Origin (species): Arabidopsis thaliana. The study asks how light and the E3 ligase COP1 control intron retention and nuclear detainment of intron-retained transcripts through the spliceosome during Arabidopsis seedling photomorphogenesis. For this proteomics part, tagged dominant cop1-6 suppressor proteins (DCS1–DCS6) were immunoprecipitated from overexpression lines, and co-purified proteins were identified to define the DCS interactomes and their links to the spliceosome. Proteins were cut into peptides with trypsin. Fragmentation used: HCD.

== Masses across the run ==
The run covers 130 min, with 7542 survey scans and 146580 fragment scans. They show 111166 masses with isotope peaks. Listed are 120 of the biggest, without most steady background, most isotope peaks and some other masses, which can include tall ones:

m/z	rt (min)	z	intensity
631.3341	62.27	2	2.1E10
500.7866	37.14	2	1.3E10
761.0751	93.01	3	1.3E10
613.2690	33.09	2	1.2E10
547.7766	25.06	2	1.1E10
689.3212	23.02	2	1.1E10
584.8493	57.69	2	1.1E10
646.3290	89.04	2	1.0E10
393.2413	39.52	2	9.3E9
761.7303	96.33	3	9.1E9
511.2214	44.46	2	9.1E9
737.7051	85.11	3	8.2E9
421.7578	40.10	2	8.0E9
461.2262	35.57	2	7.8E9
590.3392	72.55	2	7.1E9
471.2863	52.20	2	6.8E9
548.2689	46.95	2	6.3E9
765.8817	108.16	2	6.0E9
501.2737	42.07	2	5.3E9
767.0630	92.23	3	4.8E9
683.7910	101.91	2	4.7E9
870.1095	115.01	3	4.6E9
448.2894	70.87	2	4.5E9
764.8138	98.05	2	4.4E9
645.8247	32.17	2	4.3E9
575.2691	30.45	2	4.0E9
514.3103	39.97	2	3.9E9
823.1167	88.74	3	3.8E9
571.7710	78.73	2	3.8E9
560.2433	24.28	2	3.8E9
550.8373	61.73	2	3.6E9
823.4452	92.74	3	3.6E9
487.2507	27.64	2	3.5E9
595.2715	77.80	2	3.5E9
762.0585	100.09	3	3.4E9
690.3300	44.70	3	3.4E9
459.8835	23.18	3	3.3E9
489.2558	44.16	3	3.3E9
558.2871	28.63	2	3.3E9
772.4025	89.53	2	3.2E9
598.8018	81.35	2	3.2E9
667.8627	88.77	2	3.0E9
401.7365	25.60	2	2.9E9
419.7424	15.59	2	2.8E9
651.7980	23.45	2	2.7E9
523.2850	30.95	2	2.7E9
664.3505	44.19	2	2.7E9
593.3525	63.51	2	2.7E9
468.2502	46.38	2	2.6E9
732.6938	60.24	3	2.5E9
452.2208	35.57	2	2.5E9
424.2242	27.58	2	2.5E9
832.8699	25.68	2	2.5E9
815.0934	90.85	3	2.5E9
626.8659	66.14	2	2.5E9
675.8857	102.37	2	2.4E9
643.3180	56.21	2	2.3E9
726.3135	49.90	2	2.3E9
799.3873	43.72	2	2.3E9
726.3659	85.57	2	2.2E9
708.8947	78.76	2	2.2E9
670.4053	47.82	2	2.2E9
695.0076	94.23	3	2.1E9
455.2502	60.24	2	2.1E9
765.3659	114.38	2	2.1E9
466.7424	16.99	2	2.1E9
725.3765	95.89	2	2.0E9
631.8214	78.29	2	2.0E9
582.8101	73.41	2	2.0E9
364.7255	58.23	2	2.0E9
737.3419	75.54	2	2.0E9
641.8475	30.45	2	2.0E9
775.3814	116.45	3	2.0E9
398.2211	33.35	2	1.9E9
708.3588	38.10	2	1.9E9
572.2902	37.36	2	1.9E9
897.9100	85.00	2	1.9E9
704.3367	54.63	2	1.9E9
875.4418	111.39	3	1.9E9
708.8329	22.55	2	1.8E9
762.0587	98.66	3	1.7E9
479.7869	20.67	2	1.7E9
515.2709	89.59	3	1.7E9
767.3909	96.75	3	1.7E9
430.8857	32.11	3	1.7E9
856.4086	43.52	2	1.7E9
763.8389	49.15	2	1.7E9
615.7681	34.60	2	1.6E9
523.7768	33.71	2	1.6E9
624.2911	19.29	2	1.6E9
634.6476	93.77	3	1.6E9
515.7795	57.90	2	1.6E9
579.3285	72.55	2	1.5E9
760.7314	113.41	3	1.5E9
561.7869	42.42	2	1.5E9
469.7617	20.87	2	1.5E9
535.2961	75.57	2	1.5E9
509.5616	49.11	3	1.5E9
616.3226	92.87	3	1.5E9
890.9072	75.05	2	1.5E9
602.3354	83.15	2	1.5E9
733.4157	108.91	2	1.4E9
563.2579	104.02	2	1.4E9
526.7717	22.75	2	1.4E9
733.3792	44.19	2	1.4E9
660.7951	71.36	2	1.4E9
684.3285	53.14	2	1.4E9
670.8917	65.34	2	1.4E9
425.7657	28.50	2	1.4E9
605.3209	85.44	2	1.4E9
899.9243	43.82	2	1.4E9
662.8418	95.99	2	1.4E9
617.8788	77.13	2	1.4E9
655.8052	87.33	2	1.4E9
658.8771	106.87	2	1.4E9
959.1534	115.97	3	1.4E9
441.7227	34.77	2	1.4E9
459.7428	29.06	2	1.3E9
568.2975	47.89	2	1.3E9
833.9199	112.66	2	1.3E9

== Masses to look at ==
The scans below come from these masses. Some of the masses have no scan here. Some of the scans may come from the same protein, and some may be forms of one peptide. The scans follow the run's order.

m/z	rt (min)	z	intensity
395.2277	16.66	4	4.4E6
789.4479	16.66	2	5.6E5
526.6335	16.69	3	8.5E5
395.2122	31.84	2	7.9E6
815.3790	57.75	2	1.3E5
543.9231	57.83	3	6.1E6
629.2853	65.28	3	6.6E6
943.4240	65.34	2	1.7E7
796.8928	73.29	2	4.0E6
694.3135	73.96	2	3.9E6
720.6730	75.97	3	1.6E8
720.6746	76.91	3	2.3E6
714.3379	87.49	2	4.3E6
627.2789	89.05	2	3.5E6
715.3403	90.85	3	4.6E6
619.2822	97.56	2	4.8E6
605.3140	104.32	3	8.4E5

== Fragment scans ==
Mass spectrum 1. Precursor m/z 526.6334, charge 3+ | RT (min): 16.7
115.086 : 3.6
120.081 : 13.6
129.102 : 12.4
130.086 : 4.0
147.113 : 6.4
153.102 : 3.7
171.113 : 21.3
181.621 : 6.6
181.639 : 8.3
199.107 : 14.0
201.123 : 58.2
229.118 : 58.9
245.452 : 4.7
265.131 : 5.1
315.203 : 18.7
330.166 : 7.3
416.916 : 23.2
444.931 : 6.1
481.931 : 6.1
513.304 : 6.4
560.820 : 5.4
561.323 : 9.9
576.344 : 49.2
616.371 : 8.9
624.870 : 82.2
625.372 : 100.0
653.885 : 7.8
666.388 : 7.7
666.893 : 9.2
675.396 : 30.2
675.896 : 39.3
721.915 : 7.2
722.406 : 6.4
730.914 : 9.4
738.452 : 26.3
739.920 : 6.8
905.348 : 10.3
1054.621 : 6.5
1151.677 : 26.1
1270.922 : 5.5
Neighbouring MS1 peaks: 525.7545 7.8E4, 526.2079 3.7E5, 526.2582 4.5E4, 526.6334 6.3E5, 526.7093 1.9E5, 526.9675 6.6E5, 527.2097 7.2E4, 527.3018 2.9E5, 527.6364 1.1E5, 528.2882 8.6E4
Candidate: VETPPSTKPKPTPAK
Certainty: 0.99
Annotated peaks:
129.10,y1-H2O
130.09,y1-NH3
147.11,y1
171.11,int(TP-CO)
199.11,int(TP)
201.12,a2
229.12,b2
315.20,y3
330.17,b3
416.92,y12+++
513.30,y5
576.34,y11++
624.87,y12++
625.37,y12++ isotope
666.39,y13-H2O++
666.89,y13-H2O++ isotope
675.40,y13++
675.90,y13++ isotope
730.91,y14-H2O++
738.45,y7
739.92,y14++
1054.62,y10
1151.68,y11

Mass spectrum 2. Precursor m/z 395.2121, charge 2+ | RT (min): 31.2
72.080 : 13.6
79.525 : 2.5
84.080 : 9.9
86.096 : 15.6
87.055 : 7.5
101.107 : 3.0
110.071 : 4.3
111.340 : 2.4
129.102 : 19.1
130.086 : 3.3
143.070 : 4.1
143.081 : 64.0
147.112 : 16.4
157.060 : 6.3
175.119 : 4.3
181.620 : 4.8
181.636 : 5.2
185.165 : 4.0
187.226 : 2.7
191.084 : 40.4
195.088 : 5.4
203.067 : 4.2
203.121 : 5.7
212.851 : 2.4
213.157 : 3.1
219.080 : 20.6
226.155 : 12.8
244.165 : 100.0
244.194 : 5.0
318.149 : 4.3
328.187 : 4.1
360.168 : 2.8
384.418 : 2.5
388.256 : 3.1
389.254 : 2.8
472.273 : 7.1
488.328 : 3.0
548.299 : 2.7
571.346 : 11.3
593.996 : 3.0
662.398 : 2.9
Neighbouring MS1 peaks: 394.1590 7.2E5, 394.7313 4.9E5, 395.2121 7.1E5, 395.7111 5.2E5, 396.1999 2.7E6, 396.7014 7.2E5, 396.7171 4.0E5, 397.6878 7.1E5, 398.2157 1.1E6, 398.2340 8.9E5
Candidate: none found

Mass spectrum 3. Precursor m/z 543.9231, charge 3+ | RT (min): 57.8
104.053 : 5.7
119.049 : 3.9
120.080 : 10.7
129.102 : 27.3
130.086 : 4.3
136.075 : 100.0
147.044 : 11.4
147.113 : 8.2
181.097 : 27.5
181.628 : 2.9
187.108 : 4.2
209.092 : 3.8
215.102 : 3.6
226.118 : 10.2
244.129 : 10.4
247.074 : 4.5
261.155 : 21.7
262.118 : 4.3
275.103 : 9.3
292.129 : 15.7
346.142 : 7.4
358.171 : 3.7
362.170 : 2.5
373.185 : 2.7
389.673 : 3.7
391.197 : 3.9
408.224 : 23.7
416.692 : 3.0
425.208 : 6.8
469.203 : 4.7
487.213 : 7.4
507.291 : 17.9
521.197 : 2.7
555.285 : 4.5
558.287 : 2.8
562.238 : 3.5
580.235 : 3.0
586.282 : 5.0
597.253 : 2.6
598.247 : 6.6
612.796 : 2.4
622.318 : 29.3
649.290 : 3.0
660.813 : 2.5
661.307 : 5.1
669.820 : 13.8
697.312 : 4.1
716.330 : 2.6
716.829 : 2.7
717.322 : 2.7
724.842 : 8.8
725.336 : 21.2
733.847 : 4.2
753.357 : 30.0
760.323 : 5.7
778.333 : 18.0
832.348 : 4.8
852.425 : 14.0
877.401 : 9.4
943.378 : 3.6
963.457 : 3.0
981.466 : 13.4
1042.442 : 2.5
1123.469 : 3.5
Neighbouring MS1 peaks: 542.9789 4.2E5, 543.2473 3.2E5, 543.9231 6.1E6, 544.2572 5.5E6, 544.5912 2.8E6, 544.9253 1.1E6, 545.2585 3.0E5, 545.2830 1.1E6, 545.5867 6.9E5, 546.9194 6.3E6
Candidate: YQNDKEVMDVFNK
Certainty: 0.99
Annotated peaks:
104.05,M immonium
120.08,F immonium
129.10,y1-H2O
130.09,y1-NH3
136.08,Y immonium
147.11,y1
187.11,int(DV-CO)
215.10,int(DV)
244.13,y2-NH3
247.07,int(MD)
261.16,y2
262.12,int(FN)
275.10,b2-NH3
292.13,b2
346.14,int(VMD)
358.17,int(NDK)
362.17,int(DVF)
389.67,b6++
391.20,y3-NH3
408.22,y3
487.21,int(NDKE)
507.29,y4
521.20,b4
555.29,y9++
562.24,b9++
612.80,y10++
622.32,y5
649.29,b5
660.81,y11-H2O++
661.31,y11-NH3++
669.82,y11++
724.84,y12-H2O++
725.34,y12-NH3++
733.85,y12++
753.36,y6
760.32,b6-H2O
778.33,b6
852.43,y7
877.40,b7
963.46,y8-H2O
981.47,y8
1123.47,b9

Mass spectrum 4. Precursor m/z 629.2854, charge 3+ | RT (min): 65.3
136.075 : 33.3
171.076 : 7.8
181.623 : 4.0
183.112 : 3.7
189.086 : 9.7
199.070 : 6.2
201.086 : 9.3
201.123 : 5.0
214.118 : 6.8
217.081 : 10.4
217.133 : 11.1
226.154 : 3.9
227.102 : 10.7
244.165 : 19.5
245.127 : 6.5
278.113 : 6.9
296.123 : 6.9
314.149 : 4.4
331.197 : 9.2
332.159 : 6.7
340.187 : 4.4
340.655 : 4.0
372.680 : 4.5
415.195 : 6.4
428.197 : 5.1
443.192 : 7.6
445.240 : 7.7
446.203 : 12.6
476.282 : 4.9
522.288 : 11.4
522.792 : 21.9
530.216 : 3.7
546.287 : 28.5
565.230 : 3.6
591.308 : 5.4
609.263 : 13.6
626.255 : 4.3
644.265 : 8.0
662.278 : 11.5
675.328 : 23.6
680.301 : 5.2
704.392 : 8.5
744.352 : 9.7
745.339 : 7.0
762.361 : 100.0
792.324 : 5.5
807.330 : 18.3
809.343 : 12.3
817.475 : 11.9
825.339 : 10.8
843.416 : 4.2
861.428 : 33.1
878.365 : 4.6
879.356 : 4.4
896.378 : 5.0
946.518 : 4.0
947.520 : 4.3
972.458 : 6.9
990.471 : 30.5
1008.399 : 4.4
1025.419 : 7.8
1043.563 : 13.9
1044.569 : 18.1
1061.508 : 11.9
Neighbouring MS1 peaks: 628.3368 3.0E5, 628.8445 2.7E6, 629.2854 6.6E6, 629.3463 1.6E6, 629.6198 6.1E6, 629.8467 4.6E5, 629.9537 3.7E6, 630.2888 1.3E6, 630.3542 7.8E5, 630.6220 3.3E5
Candidate: ESPFSNYAEVSETNSPK
Certainty: 0.99
Annotated peaks:
136.08,Y immonium
189.09,a2
199.07,b2-H2O
201.09,int(AE)
214.12,y4-H2O++
217.08,b2
217.13,int(PF-CO)
226.15,y2-H2O
244.17,y2
245.13,int(PF)
278.11,int(NY)
296.12,b3-H2O
314.15,int(SPF-H2O)
331.20,y3
332.16,int(SPF)
372.68,y7-H2O++
443.19,b4-H2O
445.24,y4
446.20,int(PFSN)
546.29,y5
609.26,int(PFSNY)
644.27,b6-H2O
662.28,b6
675.33,y6
680.30,int(PFSNYA)
744.35,y7-H2O
745.34,y7-NH3
762.36,y7
807.33,b7-H2O
825.34,b7
843.42,y8-H2O
861.43,y8
878.37,b8-H2O
879.36,b8-NH3
896.38,b8
972.46,y9-H2O
990.47,y9
1008.40,b9-NH3
1025.42,b9
1061.51,y10
Apparently also in the isolation window: VNPELIDSTIR (2+), giving y4 476.28, y5 591.31, y6 704.39, y7 817.48, y8 946.52, y9 1043.56

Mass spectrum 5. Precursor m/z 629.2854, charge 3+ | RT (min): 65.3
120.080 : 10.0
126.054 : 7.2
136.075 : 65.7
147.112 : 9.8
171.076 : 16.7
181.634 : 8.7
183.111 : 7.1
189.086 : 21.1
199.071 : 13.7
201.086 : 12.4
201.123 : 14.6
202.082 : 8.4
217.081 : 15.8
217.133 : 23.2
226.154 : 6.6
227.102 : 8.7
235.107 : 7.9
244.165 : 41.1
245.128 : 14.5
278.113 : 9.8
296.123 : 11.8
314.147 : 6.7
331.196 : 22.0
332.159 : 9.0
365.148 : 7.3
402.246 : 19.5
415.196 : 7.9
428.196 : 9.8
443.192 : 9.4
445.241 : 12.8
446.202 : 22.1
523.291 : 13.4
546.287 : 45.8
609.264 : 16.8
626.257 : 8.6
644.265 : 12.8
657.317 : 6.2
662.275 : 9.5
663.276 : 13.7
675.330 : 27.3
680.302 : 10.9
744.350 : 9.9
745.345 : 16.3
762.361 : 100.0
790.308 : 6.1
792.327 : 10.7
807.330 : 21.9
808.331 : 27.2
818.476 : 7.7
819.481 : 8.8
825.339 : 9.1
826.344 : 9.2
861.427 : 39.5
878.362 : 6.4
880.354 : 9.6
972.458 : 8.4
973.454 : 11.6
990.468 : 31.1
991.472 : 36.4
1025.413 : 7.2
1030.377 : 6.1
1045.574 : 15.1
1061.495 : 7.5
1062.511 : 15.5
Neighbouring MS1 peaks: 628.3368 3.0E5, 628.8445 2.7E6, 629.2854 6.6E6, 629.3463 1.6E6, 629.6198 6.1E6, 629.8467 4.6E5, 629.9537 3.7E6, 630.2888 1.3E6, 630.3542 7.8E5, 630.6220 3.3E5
Same precursor as scan 4 and at about the same time. Shared peaks include scan 4's y2, y3, y4, y5, y6, y7, y8 and y9.
Candidate: ESPFSNYAEVSETNSPK
Certainty: 0.99
Annotated peaks:
120.08,F immonium
136.08,Y immonium
147.11,y1
189.09,a2
199.07,b2-H2O
201.09,int(AE)
202.08,int(SN)
217.08,b2
217.13,int(PF-CO)
226.15,y2-H2O
235.11,int(FS)
244.17,y2
245.13,int(PF)
278.11,int(NY)
296.12,b3-H2O
314.15,int(SPF-H2O)
331.20,y3
332.16,int(SPF)
443.19,b4-H2O
445.24,y4
446.20,int(PFSN)
546.29,y5
609.26,int(PFSNY)
644.27,b6-H2O
657.32,y6-H2O
662.28,b6
675.33,y6
680.30,int(PFSNYA)
744.35,y7-H2O
762.36,y7
807.33,b7-H2O
825.34,b7
826.34,b7 isotope
861.43,y8
878.36,b8-H2O
972.46,y9-H2O
990.47,y9
991.47,y9 isotope
1025.41,b9

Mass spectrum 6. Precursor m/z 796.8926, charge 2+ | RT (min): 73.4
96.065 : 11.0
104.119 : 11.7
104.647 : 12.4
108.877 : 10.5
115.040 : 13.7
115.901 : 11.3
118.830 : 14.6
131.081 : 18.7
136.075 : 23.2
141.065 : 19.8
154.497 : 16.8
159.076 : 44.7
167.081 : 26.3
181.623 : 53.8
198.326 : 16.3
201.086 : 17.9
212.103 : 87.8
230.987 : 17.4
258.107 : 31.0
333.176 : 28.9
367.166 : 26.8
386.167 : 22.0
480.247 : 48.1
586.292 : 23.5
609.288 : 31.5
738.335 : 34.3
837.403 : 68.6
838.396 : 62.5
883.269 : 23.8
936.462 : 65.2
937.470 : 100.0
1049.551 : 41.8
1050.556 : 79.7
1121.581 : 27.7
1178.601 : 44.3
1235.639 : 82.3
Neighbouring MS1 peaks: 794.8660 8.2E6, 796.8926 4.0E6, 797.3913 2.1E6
Candidate: ASAEGGAIVVEEFGEK
Certainty: 0.99
Annotated peaks:
131.08,a2
141.07,b2-H2O
159.08,b2
212.10,b3-H2O
258.11,int(AEG)
333.18,y3
480.25,y4
609.29,y5
738.34,y6
837.40,y7
936.46,y8
1049.55,y9

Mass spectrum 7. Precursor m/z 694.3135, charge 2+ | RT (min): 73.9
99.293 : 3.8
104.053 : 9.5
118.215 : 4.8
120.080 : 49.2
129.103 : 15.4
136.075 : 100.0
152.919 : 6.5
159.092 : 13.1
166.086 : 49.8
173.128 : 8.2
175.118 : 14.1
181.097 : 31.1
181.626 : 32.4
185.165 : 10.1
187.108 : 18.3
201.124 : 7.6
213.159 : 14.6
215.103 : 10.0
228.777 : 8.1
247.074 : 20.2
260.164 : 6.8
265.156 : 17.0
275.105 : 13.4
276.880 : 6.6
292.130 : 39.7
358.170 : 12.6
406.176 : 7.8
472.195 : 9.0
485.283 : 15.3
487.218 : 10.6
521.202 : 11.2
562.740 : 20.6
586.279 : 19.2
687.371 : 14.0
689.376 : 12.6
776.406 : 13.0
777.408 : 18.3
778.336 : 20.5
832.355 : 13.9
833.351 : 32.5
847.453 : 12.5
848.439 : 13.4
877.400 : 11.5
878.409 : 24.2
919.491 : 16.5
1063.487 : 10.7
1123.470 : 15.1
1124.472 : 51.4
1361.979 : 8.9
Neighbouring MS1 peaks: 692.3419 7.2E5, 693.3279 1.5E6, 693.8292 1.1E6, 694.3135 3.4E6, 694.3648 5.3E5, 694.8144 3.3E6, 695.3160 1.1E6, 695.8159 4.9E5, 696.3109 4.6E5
Compared with scan 3, the neutral mass is about 242.14 Da lighter. Recurring here: that scan's b2, b4, b6, b7 and b9. Shifted by that mass: scan 3's y3 to 166.09 (y1 here), y4 to 265.16 (y2 here).
Candidate: YQNDKEVMDVF
Certainty: 0.99
Annotated peaks:
104.05,M immonium
120.08,F immonium
136.08,Y immonium
166.09,y1
265.16,y2
275.11,b2-NH3
292.13,b2
358.17,int(NDK)
406.18,b3
487.22,int(NDKE)
521.20,b4
778.34,b6
877.40,b7
1123.47,b9

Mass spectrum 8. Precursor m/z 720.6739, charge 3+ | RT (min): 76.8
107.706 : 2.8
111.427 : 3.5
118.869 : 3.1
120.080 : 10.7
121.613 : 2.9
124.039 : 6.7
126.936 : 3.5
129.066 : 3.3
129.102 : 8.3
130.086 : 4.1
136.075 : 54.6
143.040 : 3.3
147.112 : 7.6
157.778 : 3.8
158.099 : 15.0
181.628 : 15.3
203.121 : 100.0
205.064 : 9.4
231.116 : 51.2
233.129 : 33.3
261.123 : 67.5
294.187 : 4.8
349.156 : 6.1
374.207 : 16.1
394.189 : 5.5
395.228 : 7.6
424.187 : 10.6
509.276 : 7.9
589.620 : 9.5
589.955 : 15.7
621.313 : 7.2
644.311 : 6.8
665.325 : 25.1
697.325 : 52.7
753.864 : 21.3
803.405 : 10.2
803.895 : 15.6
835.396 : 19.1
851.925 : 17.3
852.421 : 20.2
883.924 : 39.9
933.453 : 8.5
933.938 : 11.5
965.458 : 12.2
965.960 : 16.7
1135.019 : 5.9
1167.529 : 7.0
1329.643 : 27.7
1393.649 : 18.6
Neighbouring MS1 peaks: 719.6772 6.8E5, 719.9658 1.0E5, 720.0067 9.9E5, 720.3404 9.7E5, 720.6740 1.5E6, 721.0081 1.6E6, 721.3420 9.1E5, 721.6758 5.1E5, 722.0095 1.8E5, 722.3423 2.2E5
Candidate: MVYPYLPEEM[+15.9949]RNPETFK
Certainty: 0.99
Annotated peaks:
120.08,F immonium
129.10,y1-H2O
130.09,y1-NH3
136.08,Y immonium
147.11,y1
203.12,a2
231.12,b2
233.13,int(YP-CO)
261.12,int(YP)
374.21,int(PYL)
395.23,y3
424.19,int(YPY)
589.62,y14+++
589.96,y14+++ isotope
621.31,y5
665.33,y11-CH4SO++
697.33,y11++
753.86,y12++
835.40,y13++
851.93,y14-CH4SO++
852.42,y14-CH4SO++ isotope
883.92,y14++
933.45,y15-CH4SO++
933.94,b15++
965.46,y15++
965.96,y15++ isotope
1167.53,y9
1329.64,y11-CH4SO
1393.65,y11

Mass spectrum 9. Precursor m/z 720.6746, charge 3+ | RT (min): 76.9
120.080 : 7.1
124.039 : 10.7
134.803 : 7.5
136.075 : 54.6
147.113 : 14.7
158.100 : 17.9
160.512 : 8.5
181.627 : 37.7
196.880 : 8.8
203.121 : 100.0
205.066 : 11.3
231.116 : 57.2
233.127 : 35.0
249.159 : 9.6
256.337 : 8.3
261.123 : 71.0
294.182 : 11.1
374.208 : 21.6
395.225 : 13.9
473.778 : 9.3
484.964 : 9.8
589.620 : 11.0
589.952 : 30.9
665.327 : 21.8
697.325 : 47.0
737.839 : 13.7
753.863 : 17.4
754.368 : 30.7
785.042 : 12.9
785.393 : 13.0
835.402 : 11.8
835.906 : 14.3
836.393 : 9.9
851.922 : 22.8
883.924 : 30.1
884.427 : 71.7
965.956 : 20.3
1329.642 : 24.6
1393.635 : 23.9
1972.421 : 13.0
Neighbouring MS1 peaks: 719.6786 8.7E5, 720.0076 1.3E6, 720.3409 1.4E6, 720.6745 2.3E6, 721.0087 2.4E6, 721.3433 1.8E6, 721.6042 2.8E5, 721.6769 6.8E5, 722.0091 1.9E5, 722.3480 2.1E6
The same precursor as scan 8 and at about the same time. Recurring here: scan 8's y1, y3, y11, y11++, y12++, y13++, y14++ and y14+++.
Candidate: MVYPYLPEEM[+15.9949]RNPETFK
Certainty: 0.99
Annotated peaks:
120.08,F immonium
136.08,Y immonium
147.11,y1
203.12,a2
231.12,b2
233.13,int(YP-CO)
261.12,int(YP)
294.18,y2
374.21,int(PYL)
395.23,y3
589.62,y14+++
665.33,y11-CH4SO++
697.33,y11++
753.86,y12++
754.37,y12++ isotope
835.40,y13++
835.91,y13++ isotope
851.92,y14-CH4SO++
883.92,y14++
1329.64,y11-CH4SO
1393.64,y11

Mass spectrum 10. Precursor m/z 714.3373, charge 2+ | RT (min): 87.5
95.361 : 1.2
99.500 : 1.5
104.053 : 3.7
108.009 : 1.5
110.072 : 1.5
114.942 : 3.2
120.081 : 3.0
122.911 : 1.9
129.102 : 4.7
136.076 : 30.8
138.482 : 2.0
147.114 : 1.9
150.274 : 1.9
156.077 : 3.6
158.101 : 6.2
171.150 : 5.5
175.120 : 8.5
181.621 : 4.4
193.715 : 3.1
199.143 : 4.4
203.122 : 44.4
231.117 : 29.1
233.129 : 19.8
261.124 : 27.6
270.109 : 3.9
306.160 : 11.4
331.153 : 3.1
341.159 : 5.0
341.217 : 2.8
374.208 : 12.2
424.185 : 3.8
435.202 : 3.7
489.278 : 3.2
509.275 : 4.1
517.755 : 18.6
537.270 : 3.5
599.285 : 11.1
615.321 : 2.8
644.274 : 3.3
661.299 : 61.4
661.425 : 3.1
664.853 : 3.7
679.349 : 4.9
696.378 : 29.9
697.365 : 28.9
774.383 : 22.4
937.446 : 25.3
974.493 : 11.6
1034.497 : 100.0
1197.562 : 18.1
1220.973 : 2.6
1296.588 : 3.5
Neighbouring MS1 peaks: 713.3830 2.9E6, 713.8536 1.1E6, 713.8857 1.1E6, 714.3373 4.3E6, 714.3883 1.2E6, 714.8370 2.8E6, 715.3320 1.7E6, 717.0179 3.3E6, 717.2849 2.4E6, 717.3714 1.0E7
Relative to scan 8, this peptide measures about 732.34 Da lighter. Recurring here: scan 8's b2. Shifted by that mass, divided by the ion's charge: scan 8's y11 to 661.30 (y5 here), y11++ to 331.15 (y5++ here), y14++ to 517.76 (y8++ here), y15++ to 599.29 (y9++ here).
Candidate: MVYPYLPEEMR
Certainty: 0.99
Annotated peaks:
104.05,M immonium
136.08,Y immonium
175.12,y1
203.12,a2
231.12,b2
233.13,int(YP-CO)
261.12,int(YP)
306.16,y2
331.15,y5++
374.21,int(PYL)
424.19,int(YPY)
435.20,y3
517.76,y8++
537.27,int(YPYL)
599.29,y9++
644.27,y5-NH3
661.30,y5
774.38,y6
937.45,y7
1034.50,y8
1197.56,y9

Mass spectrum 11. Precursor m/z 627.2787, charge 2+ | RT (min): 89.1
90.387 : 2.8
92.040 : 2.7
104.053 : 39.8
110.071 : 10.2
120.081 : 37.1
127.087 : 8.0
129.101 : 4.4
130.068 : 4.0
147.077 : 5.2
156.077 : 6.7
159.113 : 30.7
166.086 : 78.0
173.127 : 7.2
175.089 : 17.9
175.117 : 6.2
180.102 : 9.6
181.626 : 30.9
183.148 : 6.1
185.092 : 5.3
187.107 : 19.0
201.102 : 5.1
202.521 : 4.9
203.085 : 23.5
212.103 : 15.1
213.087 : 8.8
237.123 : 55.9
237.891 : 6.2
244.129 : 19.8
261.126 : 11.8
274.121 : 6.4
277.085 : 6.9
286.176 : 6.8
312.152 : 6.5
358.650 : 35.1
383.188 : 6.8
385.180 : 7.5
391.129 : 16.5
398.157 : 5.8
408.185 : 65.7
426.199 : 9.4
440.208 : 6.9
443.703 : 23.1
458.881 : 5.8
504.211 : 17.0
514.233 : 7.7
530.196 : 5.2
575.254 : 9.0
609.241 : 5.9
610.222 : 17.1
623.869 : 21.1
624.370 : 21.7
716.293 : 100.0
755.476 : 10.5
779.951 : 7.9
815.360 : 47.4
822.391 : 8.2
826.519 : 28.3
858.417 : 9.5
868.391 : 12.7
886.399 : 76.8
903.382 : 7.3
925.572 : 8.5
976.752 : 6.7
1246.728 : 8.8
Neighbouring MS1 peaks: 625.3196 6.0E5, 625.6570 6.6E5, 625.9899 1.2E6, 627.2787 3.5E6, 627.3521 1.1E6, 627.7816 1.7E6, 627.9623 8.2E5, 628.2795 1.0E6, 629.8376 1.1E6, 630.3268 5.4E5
Candidate: IM[+15.9949]ENPDVAMAF
Certainty: 0.99
Annotated peaks:
104.05,M immonium
120.08,F immonium
166.09,y1
175.09,int(AM-CO)
185.09,int(PD-CO)
203.09,int(AM)
212.10,int(NP)
213.09,int(PD)
237.12,y2
261.13,b2
274.12,int(AMA)
277.09,int(M[+15.9949]E)
391.13,int(M[+15.9949]EN)
426.20,int(NPDV)
504.21,b4
514.23,int(PDVAM)
716.29,b6
815.36,b7
868.39,b8-H2O
886.40,b8

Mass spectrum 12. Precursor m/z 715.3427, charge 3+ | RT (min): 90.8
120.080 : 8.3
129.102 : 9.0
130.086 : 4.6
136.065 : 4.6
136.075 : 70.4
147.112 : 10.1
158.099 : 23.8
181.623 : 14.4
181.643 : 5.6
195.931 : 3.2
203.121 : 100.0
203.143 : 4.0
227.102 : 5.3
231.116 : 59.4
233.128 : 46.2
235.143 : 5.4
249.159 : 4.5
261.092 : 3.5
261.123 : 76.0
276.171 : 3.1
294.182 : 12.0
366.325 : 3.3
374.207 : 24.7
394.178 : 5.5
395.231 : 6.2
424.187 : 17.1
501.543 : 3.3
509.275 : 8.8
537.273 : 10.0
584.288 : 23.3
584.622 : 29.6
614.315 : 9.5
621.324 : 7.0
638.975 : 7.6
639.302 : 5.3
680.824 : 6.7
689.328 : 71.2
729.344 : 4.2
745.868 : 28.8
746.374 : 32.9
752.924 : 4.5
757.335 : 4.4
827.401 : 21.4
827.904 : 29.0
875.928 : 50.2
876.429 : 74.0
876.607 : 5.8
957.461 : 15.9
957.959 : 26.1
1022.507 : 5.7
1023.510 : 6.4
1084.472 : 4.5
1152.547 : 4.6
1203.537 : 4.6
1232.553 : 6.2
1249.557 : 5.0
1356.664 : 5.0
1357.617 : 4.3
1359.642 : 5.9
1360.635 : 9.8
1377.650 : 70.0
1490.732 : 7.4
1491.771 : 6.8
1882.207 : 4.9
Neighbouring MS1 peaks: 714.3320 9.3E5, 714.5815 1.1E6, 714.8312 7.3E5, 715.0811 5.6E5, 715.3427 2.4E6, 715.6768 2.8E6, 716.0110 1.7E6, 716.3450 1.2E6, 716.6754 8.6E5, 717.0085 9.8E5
Against scan 8, the neutral mass is about 15.99 Da lighter. Shared peaks include scan 8's b2, y1, y3 and y5. Shifted by that mass, divided by the ion's charge: that scan's y11 to 1377.65, y11++ to 689.33, y12++ to 745.87, y13++ to 827.40, y14++ to 875.93.
Candidate: MVYPYLPEEMRNPETFK
Certainty: 0.99
Annotated peaks:
120.08,F immonium
129.10,y1-H2O
130.09,y1-NH3
136.08,Y immonium
147.11,y1
203.12,a2
227.10,int(PE)
231.12,b2
233.13,int(YP-CO)
261.09,int(EM)
261.12,int(YP)
276.17,y2-H2O
294.18,y2
374.21,int(PYL)
394.18,b3
395.23,y3
424.19,int(YPY)
537.27,int(YPYL)
584.29,y14+++
584.62,y14+++ isotope
621.32,y5
689.33,y11++
729.34,int(PYLPEE)
745.87,y12++
746.37,y12++ isotope
757.34,int(PEEMRN)
827.40,y13++
827.90,y13++ isotope
875.93,y14++
876.43,y14++ isotope
957.46,y15++
957.96,y15++ isotope
1022.51,y8
1023.51,y8 isotope
1359.64,y11-H2O
1377.65,y11
1490.73,y12

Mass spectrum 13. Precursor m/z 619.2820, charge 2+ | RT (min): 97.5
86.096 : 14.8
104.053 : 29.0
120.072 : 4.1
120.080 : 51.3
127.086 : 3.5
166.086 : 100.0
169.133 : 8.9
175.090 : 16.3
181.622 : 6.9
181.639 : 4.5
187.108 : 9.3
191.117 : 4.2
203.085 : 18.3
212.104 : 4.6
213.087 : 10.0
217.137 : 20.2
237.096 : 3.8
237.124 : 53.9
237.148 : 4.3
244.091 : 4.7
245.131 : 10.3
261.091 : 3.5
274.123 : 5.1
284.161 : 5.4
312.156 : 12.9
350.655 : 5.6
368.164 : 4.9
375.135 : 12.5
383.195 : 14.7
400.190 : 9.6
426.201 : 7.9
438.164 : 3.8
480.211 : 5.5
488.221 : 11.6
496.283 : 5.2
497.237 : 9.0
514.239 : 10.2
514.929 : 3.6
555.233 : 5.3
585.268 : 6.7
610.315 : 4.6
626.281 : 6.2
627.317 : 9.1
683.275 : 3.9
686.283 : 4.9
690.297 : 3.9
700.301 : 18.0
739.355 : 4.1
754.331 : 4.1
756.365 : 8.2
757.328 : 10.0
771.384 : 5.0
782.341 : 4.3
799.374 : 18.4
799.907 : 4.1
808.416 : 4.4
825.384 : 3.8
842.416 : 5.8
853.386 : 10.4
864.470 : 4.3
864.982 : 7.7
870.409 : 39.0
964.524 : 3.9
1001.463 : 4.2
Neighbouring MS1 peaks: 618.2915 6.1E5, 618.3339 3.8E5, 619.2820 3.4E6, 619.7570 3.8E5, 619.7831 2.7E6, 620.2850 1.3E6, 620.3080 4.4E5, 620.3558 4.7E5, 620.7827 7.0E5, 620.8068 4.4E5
Relative to scan 11, the neutral mass is about 15.99 Da lighter. The peaks in common include that scan's y1 and y2. Moved by the same mass: that scan's b2 to 245.13, b4 to 488.22, b6 to 700.30, b7 to 799.37, b8 to 870.41.
Candidate: IMENPDVAMAF
Certainty: 0.99
Annotated peaks:
86.10,L/I immonium
104.05,M immonium
120.08,F immonium
166.09,y1
175.09,int(AM-CO)
203.09,int(AM)
212.10,int(NP)
213.09,int(PD)
217.14,a2
237.12,y2
244.09,int(EN)
245.13,b2
261.09,int(ME)
274.12,int(AMA)
312.16,int(PDV)
368.16,y3
375.14,int(MEN)
383.20,int(PDVA)
426.20,int(NPDV)
488.22,b4
514.24,int(PDVAM)
585.27,b5
683.28,b6-NH3
700.30,b6
782.34,b7-NH3
799.37,b7
842.42,a8
853.39,b8-NH3
870.41,b8
1001.46,b9

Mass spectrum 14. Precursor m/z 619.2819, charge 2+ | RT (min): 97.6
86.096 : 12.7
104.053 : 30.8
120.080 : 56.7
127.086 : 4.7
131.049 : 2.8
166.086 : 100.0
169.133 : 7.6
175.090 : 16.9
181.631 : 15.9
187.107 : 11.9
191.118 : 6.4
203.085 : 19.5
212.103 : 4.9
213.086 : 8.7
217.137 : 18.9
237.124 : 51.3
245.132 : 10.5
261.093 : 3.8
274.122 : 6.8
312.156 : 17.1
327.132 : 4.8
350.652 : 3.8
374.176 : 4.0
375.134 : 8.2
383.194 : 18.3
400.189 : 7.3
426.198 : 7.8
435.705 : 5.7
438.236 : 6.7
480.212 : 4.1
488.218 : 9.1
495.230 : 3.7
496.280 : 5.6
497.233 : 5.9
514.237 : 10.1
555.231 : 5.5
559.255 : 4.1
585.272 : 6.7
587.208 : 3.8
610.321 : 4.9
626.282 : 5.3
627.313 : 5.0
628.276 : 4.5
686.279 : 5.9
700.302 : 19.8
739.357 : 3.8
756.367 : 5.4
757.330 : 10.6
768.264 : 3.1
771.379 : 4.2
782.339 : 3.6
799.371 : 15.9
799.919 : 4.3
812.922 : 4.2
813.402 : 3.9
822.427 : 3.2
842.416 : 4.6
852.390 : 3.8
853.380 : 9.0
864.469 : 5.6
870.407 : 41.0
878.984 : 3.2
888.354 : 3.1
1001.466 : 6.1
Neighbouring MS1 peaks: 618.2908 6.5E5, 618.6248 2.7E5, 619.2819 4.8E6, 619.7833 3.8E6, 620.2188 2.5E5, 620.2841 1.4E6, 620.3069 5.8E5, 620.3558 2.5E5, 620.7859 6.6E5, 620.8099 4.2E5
The same precursor as scan 13 and at about the same time. Shared peaks include that scan's b2, b4, b5, b6, b7, b8, y1 and y2.
Candidate: IMENPDVAMAF
Certainty: 0.99
Annotated peaks:
86.10,L/I immonium
104.05,M immonium
120.08,F immonium
166.09,y1
175.09,int(AM-CO)
203.09,int(AM)
212.10,int(NP)
213.09,int(PD)
217.14,a2
237.12,y2
245.13,b2
261.09,int(ME)
274.12,int(AMA)
312.16,int(PDV)
327.13,int(NPD)
374.18,b3
375.13,int(MEN)
383.19,int(PDVA)
426.20,int(NPDV)
488.22,b4
514.24,int(PDVAM)
585.27,b5
700.30,b6
782.34,b7-NH3
799.37,b7
842.42,a8
852.39,b8-H2O
853.38,b8-NH3
870.41,b8

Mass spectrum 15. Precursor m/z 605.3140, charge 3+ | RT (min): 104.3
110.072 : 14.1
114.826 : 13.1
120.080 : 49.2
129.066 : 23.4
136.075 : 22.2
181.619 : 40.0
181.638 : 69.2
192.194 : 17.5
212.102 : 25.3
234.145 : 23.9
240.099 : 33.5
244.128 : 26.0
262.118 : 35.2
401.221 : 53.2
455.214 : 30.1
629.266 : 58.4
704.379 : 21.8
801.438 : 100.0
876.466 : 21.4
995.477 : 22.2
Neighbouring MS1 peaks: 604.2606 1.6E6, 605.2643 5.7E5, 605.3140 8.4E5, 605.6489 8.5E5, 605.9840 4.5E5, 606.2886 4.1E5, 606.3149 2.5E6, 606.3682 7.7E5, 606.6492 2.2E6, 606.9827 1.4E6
Candidate: [-17.0265]-QQFNQIGLTPEEVISK
Certainty: 0.90
Annotated peaks:
120.08,F immonium
212.10,a2
234.15,y2
240.10,b2
262.12,int(FN)
401.22,y7++
455.21,int(PEEV)
629.27,b5
704.38,y6
801.44,y7
995.48,b9-H2O

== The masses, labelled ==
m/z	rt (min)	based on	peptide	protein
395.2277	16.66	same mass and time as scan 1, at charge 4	VETPPSTKPKPTPAK	TIC40
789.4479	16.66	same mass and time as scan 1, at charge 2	VETPPSTKPKPTPAK	TIC40
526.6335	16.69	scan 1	VETPPSTKPKPTPAK	TIC40
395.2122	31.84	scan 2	unlabelled	-
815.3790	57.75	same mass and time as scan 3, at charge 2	YQNDKEVMDVFNK	TIC40
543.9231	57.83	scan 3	YQNDKEVMDVFNK	TIC40
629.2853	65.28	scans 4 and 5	ESPFSNYAEVSETNSPK	TIC40
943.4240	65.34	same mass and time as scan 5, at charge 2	ESPFSNYAEVSETNSPK	TIC40
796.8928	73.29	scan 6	ASAEGGAIVVEEFGEK	RPL4
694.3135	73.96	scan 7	YQNDKEVMDVF	TIC40
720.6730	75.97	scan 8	MVYPYLPEEM[+15.9949]RNPETFK	TIC40
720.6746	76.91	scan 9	MVYPYLPEEM[+15.9949]RNPETFK	TIC40
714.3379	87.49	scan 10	MVYPYLPEEMR	TIC40
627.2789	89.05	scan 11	IM[+15.9949]ENPDVAMAF	TIC40
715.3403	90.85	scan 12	MVYPYLPEEMRNPETFK	TIC40
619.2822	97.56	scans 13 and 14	IMENPDVAMAF	TIC40
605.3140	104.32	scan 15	[-17.0265]-QQFNQIGLTPEEVISK	TIC40

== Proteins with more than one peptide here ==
- Scans 1, 3, 4, 5, 7, 8, 9, 10, 11, 12, 13, 14 and 15: 8 peptides of Protein TIC 40, chloroplastic (TIC40, Q9FMD5). These scans cover residues 196-210, 246-262, 316-332, 377-403 and 425-437 of its 447 residues.